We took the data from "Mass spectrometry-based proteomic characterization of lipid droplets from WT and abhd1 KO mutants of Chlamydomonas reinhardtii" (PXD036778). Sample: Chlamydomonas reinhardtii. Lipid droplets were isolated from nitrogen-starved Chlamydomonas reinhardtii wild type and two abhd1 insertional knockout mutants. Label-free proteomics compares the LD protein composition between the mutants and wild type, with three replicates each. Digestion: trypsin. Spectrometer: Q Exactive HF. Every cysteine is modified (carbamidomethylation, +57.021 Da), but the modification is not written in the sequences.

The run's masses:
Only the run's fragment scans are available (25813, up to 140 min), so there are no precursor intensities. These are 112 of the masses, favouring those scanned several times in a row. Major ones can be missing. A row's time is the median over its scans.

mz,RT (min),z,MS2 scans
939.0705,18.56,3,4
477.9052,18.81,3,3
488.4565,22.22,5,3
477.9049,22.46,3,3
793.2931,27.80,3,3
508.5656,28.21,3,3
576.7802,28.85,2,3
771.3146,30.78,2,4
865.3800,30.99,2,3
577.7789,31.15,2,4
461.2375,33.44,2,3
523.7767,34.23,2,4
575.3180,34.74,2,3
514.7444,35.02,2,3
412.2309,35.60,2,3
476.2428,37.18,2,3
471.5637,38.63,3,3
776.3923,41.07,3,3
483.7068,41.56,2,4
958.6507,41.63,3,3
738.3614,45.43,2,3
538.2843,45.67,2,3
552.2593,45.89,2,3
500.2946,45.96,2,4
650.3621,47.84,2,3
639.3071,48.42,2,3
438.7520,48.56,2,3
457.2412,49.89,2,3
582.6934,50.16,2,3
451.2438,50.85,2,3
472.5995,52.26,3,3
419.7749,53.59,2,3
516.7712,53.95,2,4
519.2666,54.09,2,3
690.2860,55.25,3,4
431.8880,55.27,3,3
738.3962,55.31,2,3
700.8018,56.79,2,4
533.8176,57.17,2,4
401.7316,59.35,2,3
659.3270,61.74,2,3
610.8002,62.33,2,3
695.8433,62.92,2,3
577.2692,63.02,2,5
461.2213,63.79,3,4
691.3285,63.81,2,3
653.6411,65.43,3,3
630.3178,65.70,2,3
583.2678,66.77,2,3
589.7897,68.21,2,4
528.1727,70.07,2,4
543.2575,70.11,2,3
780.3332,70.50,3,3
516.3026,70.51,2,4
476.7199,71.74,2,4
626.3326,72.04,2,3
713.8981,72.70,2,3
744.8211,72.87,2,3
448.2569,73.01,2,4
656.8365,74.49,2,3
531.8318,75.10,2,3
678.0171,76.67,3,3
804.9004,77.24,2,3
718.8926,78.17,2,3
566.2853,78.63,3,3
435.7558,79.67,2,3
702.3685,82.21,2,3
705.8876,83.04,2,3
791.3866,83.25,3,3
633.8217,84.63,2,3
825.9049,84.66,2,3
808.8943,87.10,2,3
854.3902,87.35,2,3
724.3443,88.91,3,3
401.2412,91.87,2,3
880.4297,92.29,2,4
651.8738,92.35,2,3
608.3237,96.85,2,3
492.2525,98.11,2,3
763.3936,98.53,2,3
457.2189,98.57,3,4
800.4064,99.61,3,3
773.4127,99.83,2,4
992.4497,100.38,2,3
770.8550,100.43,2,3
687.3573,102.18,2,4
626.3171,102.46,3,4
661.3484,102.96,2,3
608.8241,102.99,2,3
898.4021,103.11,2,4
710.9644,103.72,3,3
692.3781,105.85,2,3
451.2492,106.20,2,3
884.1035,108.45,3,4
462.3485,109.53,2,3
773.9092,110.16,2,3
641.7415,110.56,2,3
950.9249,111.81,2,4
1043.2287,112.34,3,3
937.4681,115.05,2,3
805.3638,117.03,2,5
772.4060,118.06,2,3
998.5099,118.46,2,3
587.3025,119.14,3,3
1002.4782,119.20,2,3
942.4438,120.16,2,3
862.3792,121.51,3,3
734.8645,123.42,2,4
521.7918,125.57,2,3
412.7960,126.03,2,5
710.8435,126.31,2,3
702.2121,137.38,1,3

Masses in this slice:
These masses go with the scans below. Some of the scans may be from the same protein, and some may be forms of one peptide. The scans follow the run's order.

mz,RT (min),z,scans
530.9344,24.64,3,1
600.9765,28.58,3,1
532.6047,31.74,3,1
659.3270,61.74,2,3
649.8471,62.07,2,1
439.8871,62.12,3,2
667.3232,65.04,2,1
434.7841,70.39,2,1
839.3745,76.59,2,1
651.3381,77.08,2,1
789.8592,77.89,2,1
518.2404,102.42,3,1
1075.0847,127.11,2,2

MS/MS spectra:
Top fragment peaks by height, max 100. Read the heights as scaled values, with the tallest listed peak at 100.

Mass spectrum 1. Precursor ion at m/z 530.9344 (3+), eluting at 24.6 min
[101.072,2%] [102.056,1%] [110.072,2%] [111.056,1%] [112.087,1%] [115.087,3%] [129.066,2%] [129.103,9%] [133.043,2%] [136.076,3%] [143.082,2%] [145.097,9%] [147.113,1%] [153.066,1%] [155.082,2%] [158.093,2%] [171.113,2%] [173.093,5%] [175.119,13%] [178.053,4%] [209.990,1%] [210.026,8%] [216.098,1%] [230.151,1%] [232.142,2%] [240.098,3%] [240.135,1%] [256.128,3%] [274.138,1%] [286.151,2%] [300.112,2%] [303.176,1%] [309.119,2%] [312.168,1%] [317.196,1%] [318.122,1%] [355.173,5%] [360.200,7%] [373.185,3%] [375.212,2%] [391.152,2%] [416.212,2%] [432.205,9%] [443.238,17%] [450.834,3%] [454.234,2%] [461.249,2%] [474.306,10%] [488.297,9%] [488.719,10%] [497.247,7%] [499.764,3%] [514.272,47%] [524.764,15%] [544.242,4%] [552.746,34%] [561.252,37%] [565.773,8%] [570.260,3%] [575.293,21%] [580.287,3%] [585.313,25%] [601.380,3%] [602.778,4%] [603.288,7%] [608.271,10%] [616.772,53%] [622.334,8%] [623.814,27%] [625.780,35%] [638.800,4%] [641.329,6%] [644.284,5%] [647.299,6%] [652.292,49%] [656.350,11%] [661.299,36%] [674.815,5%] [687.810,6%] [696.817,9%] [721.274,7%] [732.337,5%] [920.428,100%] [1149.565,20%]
Top candidate: TATAPTKGNCDSIVR (confidence 0.99)
Protein: Uncharacterized protein (CHLRE_18g750047v5, A0A2K3CNK7)
Assignments:
  175.119 y1
  474.306 y4
  432.205 y7++
  920.428 y8
  524.764 y9++
  1149.565 y10
  575.293 y10++
  623.814 y11++
  173.093 b2
  274.138 b3
  602.778 b12++
  158.093 y1-NH3
  732.337 y6-NH3
  155.082 b2-H2O
  256.128 b3-H2O
  145.097 a2
  112.087 imm(R-NH3)
  133.043 imm(C(cam))

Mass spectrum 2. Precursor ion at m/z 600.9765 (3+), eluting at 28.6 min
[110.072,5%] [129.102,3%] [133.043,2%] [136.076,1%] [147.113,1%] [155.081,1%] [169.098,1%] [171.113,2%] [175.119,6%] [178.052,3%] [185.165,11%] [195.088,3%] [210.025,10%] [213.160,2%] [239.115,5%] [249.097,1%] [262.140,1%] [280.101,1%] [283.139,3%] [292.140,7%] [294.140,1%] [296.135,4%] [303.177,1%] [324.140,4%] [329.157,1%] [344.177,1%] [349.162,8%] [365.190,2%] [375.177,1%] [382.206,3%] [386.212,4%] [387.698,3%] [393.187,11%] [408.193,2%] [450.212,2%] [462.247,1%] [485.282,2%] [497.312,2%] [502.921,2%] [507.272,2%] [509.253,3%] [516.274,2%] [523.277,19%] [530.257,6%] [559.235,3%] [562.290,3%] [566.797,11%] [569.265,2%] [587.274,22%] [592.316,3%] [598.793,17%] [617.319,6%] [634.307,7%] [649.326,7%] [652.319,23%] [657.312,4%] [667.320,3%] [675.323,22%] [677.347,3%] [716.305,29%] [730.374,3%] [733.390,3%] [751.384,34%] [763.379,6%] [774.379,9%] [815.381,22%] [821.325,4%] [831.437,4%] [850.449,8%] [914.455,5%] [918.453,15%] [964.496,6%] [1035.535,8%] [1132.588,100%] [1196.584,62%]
Top candidate: VLPGHTPGQVVEHM[+15.9949]QR (confidence 0.99)
Protein: Peptidase M20 dimerisation domain-containing protein (CHLRE_12g508500v5, A8IKB4)
Assignments:
  175.119 y1
  303.177 y2
  450.212 y3
  587.274 y4
  294.140 y4++
  716.305 y5
  815.381 y6
  408.193 y6++
  914.455 y7
  1196.584 y10
  598.793 y10++
  649.326 y11++
  530.257 y14+++
  213.160 b2
  386.212 y3-CH4SO
  523.277 y4-CH4SO
  569.265 y4-H2O
  262.140 y4-CH4SO++
  652.319 y5-CH4SO
  751.384 y6-CH4SO
  850.449 y7-CH4SO
  1035.535 y9-CH4SO
  1132.588 y10-CH4SO
  566.797 y10-CH4SO++
  617.319 y11-CH4SO++
  185.165 a2
  283.139 PGQ internal
  292.140 PGH internal
  296.135 GHT internal
  382.206 PGQV internal
  393.187 PGHT internal
  110.072 imm(H)

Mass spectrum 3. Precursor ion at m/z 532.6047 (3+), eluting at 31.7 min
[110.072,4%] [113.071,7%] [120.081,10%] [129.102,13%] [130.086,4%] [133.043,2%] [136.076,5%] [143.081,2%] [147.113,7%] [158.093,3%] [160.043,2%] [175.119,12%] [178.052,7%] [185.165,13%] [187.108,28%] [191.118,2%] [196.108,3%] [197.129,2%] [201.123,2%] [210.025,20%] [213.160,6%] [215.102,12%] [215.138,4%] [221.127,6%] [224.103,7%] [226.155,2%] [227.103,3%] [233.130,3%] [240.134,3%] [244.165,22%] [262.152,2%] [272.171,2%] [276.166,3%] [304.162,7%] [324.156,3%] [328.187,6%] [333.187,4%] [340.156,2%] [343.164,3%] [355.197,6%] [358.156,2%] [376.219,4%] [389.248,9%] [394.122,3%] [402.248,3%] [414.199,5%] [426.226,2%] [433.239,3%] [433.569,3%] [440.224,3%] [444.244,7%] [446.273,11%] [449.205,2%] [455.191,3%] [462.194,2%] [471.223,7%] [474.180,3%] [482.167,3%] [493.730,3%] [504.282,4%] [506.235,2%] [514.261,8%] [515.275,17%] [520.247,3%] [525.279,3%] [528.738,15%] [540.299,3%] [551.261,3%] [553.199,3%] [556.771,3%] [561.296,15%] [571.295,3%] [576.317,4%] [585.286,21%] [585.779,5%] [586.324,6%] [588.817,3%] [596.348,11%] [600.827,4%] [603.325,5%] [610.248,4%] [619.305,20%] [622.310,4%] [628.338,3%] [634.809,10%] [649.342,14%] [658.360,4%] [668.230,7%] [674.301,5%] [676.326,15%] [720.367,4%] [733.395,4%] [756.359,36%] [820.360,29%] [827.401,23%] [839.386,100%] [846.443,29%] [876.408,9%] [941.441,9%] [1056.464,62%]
Top candidate: DVIVIDNAHDDGGKK (confidence 0.99)
Protein: Ras-related protein YPTC6 (YPTC6, Q39572)
Assignments:
  147.113 y1
  389.248 y4
  504.282 y5
  619.305 y6
  756.359 y7
  827.401 y8
  414.199 y8++
  941.441 y9
  471.223 y9++
  1056.464 y10
  528.738 y10++
  585.286 y11++
  634.809 y12++
  215.102 b2
  328.187 b3
  129.102 y1-H2O
  130.086 y1-NH3
  187.108 a2
  110.072 imm(H)

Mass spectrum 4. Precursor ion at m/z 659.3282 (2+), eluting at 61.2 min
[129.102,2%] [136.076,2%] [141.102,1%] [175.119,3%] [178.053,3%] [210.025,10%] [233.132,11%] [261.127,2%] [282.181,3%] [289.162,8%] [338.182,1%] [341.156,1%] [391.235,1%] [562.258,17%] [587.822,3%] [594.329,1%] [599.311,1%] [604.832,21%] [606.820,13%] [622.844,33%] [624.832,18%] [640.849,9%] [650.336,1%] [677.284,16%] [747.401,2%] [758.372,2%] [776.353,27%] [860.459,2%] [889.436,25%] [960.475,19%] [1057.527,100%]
Top candidate: M[+15.9949]LPAIVDASDNR (confidence 0.99)
Protein: F-ATPase protein 6 (ATP6, Q8H2C1)
Assignments:
  175.119 y1
  289.162 y2
  562.258 y5
  677.284 y6
  776.353 y7
  889.436 y8
  960.475 y9
  1057.527 y10
  261.127 b2
  233.132 a2
  282.181 LPA internal

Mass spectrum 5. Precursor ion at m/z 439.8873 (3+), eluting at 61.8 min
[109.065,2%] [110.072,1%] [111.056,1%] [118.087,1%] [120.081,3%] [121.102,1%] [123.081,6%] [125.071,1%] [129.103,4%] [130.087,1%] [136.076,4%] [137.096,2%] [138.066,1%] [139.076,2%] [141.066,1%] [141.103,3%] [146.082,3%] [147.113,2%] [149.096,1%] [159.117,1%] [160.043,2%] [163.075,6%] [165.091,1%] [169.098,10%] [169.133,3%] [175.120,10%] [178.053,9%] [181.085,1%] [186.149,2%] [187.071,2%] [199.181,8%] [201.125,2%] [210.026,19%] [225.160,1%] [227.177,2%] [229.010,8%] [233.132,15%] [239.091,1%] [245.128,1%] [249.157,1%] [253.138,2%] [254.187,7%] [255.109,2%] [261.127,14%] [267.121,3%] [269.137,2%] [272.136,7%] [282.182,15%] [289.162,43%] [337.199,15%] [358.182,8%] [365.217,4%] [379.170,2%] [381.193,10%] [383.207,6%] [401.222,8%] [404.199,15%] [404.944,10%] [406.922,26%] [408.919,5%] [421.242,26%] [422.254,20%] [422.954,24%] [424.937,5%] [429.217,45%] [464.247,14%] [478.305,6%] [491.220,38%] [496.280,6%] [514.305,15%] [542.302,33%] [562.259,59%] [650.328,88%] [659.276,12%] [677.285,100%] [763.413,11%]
The same neutral mass as scan 4, in a different charge state. Recurring here: scan 4's b2, y1, y2, y5 and y6.
Top candidate: M[+15.9949]LPAIVDASDNR (confidence 0.99)
Protein: F-ATPase protein 6 (ATP6, Q8H2C1)
Assignments:
  175.120 y1
  289.162 y2
  491.220 y4
  562.259 y5
  677.285 y6
  261.127 b2
  358.182 b3
  429.217 b4
  542.302 b5
  272.136 y2-NH3
  659.276 y6-H2O
  365.217 b4-CH4SO
  478.305 b5-CH4SO
  233.132 a2
  401.222 a4
  514.305 a5
  141.103 PA-CO internal
  169.098 PA internal
  187.071 DA internal
  282.182 LPA internal
  496.280 PAIVD internal

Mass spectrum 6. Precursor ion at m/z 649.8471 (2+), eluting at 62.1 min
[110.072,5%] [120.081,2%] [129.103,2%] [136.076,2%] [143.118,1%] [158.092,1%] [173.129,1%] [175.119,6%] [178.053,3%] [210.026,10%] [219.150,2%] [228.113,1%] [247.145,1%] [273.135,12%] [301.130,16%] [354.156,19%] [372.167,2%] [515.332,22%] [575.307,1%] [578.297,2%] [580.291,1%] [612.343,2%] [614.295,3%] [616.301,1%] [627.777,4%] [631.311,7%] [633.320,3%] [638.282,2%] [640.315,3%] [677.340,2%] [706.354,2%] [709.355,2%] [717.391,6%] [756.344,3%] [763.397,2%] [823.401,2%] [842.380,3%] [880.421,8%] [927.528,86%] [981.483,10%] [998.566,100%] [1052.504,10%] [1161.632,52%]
Top candidate: HYAPLSDGGILR (confidence 0.99)
Protein: Peptidase M20 dimerisation domain-containing protein (CHLRE_12g508500v5, A8IKB4)
Assignments:
  175.119 y1
  515.332 y5
  717.391 y7
  927.528 y9
  998.566 y10
  1161.632 y11
  301.130 b2
  372.167 b3
  158.092 y1-NH3
  612.343 y6-H2O
  354.156 b3-H2O
  273.135 a2
  110.072 imm(H)
  136.076 imm(Y)
Probably co-isolated: VFATGNEYLER, charge 2, m/z 649.82; its peaks: b2 247.145, y5 709.355, y6 823.401, y7 880.421, y9 1052.504

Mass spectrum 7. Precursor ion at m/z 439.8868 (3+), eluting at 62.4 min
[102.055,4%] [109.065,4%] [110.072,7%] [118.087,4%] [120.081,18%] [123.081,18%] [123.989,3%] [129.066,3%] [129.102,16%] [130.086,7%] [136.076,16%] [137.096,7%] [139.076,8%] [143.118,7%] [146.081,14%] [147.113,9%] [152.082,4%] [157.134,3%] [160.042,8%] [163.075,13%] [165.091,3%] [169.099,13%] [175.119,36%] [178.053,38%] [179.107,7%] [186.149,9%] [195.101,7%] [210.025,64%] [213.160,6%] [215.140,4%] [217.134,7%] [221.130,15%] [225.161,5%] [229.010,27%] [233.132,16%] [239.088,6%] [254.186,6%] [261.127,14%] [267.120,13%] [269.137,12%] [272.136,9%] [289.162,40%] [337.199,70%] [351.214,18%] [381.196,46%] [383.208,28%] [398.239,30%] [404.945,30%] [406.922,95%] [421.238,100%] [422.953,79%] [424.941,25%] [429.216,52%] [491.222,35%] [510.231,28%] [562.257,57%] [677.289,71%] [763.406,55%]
The same precursor as scan 5. The peaks in common include scan 5's b2, b4, y1, y2, y4, y5 and y6.
Top candidate: M[+15.9949]LPAIVDASDNR (confidence 0.99)
Protein: F-ATPase protein 6 (ATP6, Q8H2C1)
Assignments:
  175.119 y1
  289.162 y2
  491.222 y4
  562.257 y5
  677.289 y6
  261.127 b2
  429.216 b4
  272.136 y2-NH3
  233.132 a2

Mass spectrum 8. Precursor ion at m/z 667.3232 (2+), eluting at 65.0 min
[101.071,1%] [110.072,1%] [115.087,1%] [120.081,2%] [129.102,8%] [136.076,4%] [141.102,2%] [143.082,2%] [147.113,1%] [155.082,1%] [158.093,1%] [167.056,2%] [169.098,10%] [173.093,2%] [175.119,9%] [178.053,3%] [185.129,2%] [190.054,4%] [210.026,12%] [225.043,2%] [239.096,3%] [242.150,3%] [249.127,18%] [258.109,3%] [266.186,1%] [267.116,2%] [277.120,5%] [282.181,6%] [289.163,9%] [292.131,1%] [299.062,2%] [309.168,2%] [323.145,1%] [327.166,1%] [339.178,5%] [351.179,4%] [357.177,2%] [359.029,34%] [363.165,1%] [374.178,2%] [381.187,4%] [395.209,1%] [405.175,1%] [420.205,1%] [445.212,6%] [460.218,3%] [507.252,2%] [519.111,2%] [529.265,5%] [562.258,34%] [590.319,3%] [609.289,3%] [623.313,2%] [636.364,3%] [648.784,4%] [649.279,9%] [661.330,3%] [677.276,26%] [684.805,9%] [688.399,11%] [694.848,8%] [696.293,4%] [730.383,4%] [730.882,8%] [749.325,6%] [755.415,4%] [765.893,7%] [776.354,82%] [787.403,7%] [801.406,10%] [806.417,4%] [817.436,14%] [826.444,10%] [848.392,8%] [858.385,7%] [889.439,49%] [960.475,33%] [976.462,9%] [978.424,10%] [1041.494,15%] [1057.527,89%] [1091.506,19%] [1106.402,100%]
Relative to scan 4, this peptide measures about 15.99 Da heavier. Recurring here: that scan's y1, y2, y5, y7, y8, y9 and y10. Moved by the same mass: that scan's b2 to 277.120.
Top candidate: M[+31.9898]LPAIVDASDNR (confidence 0.80)
Protein: F-ATPase protein 6 (ATP6, Q8H2C1), if the peptide is right
Assignments:
  175.119 y1
  289.163 y2
  562.258 y5
  776.354 y7
  889.439 y8
  960.475 y9
  1057.527 y10
  529.265 y10++
  277.120 b2
  374.178 b3
  445.212 b4
  158.093 y1-NH3
  249.127 a2
  141.102 PA-CO internal
  169.098 PA internal
  185.129 AI internal
  282.181 LPA internal

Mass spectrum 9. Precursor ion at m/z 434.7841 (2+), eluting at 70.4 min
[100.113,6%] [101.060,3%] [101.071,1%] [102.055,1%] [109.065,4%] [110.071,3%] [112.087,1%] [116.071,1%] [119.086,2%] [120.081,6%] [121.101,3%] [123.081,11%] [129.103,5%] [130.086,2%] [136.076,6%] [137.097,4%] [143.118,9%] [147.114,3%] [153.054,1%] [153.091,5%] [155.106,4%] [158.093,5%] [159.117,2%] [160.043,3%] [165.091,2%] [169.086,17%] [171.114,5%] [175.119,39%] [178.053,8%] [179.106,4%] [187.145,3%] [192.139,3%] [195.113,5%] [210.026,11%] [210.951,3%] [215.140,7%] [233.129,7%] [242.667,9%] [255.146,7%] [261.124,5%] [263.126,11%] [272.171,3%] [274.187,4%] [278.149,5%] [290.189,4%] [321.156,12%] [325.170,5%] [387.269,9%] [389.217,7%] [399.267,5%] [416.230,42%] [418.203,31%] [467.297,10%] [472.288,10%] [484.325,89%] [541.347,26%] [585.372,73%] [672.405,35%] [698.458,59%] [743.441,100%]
Top candidate: GLITPIVR (confidence 0.99)
Protein: Dihydrolipoamide acetyltransferase component of pyruvate dehydrogenase complex (DLA3m, D5LB11)
Assignments:
  175.119 y1
  274.187 y2
  387.269 y3
  484.325 y4
  242.667 y4++
  585.372 y5
  698.458 y6
  171.114 b2
  158.093 y1-NH3
  467.297 y4-NH3
  143.118 a2
  187.145 IT-CO internal
  215.140 IT internal
  112.087 imm(R-NH3)

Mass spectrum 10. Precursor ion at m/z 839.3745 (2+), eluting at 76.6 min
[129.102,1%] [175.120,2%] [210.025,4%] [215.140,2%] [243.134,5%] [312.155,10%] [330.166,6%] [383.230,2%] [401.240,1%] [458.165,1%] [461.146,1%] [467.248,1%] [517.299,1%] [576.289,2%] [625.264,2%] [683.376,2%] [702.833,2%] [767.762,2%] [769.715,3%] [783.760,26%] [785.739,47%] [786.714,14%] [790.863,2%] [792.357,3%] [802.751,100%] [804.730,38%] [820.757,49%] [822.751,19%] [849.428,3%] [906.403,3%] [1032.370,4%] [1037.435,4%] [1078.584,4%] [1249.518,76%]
Top candidate: LESVPDMNCDALDAK (confidence 0.99)
Protein: Long-chain-fatty-acid--CoA ligase (CHLRE_13g566650v5, A0A2K3CZB8)
Assignments:
  517.299 y5
  792.357 y7
  906.403 y8
  1037.435 y9
  1249.518 y11
  625.264 y11++
  243.134 b2
  330.166 b3
  129.102 y1-H2O
  312.155 b3-H2O
  215.140 a2
  461.146 NCDA internal

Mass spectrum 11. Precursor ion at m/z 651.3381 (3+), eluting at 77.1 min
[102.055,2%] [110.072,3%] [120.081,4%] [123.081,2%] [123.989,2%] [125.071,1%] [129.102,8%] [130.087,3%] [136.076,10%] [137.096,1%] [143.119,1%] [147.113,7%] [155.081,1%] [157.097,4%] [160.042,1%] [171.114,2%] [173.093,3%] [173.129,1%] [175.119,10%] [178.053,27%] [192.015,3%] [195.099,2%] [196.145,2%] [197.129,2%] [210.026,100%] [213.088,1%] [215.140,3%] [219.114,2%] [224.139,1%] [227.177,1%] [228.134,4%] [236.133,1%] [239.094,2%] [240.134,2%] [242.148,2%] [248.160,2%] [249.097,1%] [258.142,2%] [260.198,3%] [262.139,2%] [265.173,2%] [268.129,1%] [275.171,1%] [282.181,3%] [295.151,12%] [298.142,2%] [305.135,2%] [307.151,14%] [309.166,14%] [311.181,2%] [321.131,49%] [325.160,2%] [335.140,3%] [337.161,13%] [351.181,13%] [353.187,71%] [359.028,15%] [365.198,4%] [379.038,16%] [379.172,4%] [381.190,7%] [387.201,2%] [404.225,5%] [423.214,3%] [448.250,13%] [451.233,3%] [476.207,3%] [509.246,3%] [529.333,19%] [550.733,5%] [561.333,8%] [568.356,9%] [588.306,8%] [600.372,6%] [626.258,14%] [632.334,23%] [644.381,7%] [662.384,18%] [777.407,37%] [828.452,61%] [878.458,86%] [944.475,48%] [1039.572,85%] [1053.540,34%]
Top candidate: LLSRDTAAM[+15.9949]VTDTIATTR (confidence 0.90)
Protein: Peptidase M20 dimerisation domain-containing protein (CHLRE_12g508500v5, A8IKB4)
Assignments:
  175.119 y1
  448.250 y4
  561.333 y5
  662.384 y6
  777.407 y7
  878.458 y8
  227.177 b2
  828.452 b8
  588.306 b11++
  644.381 y6-H2O

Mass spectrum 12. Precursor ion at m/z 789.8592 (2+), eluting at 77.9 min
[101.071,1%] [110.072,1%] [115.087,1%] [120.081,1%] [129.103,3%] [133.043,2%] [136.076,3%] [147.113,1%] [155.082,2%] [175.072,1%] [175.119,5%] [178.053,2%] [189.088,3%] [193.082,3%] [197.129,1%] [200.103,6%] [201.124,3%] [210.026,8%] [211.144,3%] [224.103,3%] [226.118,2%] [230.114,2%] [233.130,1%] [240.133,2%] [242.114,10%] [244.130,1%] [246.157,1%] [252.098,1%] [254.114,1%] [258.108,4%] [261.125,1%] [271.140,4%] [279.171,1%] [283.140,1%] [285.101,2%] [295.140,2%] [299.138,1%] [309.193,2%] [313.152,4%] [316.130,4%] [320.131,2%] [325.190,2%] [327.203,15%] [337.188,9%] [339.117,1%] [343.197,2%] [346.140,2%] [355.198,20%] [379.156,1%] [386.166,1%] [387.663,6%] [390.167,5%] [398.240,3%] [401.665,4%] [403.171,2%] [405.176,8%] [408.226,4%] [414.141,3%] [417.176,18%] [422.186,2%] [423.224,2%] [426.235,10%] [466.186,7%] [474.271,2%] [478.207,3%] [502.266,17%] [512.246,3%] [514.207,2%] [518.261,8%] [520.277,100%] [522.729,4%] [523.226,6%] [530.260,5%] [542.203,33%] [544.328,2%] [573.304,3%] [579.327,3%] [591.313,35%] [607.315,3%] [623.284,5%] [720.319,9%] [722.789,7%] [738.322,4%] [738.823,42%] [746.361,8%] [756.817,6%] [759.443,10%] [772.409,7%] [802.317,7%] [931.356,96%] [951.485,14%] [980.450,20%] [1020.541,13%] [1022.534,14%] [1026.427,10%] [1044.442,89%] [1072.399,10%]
Top candidate: HM[+15.9949]EQPYELLGATSS (confidence 0.99)
Protein: Dihydrolipoamide acetyltransferase component of pyruvate dehydrogenase complex (DLA3m, D5LB11)
Assignments:
  193.082 y2
  422.186 y5
  285.101 b2
  414.141 b3
  542.203 b4
  802.317 b6
  931.356 b7
  466.186 b7++
  1044.442 b8
  522.729 b8++
  175.072 y2-H2O
  478.207 b4-CH4SO
  738.322 b6-CH4SO
  980.450 b8-CH4SO
  1026.427 b8-H2O
  514.207 b8-NH3++
  230.114 GAT internal
  343.197 LGAT internal
  390.167 PYE internal
  101.071 imm(Q)
  110.072 imm(H)
  136.076 imm(Y)

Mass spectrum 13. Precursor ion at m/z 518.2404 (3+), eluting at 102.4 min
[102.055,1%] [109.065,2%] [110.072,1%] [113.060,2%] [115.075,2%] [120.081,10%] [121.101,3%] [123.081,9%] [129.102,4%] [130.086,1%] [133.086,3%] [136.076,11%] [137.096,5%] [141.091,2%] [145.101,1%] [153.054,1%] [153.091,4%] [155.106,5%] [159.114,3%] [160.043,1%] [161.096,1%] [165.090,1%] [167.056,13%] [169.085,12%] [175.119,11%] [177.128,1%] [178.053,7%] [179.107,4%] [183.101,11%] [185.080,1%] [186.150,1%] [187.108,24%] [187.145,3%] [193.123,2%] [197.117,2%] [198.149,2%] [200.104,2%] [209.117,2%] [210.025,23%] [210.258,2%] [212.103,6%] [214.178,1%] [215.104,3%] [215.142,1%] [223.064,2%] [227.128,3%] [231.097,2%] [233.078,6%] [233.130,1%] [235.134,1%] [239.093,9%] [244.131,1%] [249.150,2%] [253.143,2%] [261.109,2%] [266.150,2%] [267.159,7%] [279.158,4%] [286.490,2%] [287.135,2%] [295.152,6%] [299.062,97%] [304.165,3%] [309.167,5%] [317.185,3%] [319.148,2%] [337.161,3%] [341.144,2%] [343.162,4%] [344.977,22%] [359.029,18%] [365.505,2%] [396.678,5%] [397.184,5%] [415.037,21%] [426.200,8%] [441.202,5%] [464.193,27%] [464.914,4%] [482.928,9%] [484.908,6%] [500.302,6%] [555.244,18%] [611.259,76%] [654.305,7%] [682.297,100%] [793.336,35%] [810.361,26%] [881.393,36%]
Top candidate: DVQTEVAQAFCER (confidence 0.99)
Protein: Ras-related protein YPTC6 (YPTC6, Q39572)
Assignments:
  175.119 y1
  304.165 y2
  464.193 y3
  611.259 y4
  682.297 y5
  810.361 y6
  881.393 y7
  441.202 y7++
  215.104 b2
  343.162 b3
  287.135 y2-NH3
  793.336 y6-NH3
  396.678 y6-H2O++
  426.200 b4-H2O
  555.244 b5-H2O
  654.305 b6-H2O
  187.108 a2
  200.104 AQ internal
  231.097 TE internal
  102.055 imm(E)
  120.081 imm(F)

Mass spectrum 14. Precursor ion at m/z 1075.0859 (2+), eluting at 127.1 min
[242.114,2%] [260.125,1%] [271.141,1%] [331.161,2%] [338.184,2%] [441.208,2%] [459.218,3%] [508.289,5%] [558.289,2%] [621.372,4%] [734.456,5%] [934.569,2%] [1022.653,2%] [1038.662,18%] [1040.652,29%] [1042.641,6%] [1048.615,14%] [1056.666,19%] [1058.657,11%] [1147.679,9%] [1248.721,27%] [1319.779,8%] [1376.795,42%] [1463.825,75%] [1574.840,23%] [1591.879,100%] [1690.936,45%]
Top candidate: STAAQVQSGATVNSLLLGIYR (confidence 0.99)
Protein: F-ATPase protein 6 (ATP6, Q8H2C1)
Assignments:
  338.184 y2
  508.289 y4
  621.372 y5
  734.456 y6
  934.569 y8
  1048.615 y9
  1147.679 y10
  1248.721 y11
  1319.779 y12
  1376.795 y13
  1463.825 y14
  1591.879 y15
  1690.936 y16
  260.125 b3
  331.161 b4
  459.218 b5
  558.289 b6
  1574.840 y15-NH3
  242.114 b3-H2O
  441.208 b5-H2O
  271.141 AAQ internal

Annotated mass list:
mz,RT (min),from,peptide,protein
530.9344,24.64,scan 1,TATAPTKGNCDSIVR,Uncharacterized protein (A0A2K3CNK7)
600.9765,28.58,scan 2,VLPGHTPGQVVEHM[+15.9949]QR,Peptidase M20 dimerisation domain-containing protein (A8IKB4)
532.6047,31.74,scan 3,DVIVIDNAHDDGGKK,YPTC6
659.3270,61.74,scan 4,M[+15.9949]LPAIVDASDNR,ATP6
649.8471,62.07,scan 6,HYAPLSDGGILR,Peptidase M20 dimerisation domain-containing protein (A8IKB4)
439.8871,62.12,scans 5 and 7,M[+15.9949]LPAIVDASDNR,ATP6
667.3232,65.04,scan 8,M[+31.9898]LPAIVDASDNR (uncertain),"ATP6, if the peptide is right"
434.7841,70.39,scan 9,GLITPIVR,DLA3m
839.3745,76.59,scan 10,LESVPDMNCDALDAK,Long-chain-fatty-acid--CoA ligase (A0A2K3CZB8)
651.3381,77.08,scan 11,LLSRDTAAM[+15.9949]VTDTIATTR,Peptidase M20 dimerisation domain-containing protein (A8IKB4)
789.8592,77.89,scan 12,HM[+15.9949]EQPYELLGATSS,DLA3m
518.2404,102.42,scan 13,DVQTEVAQAFCER,YPTC6
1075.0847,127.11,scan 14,STAAQVQSGATVNSLLLGIYR,ATP6

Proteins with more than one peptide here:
- Scans 2, 6 and 11: 3 peptides of Peptidase M20 dimerisation domain-containing protein (CHLRE_12g508500v5, A8IKB4). These scans cover residues 342-359, 381-396 and 466-477 of its 537 residues.
- Scans 3 and 13: 2 peptides of Ras-related protein YPTC6 (YPTC6, Q39572). These scans cover residues 134-146 and 196-210 of its 216 residues.
- Scans 4, 5, 7 and 14: 2 peptides of F-ATPase protein 6 (ATP6, Q8H2C1). These scans cover residues 108-128 and 147-158 of its 340 residues. Scan 8 may belong here too.
- Scans 9 and 12: 2 peptides of Dihydrolipoamide acetyltransferase component of pyruvate dehydrogenase complex (DLA3m, D5LB11). These scans cover residues 514-521 and 630-643 of its 643 residues.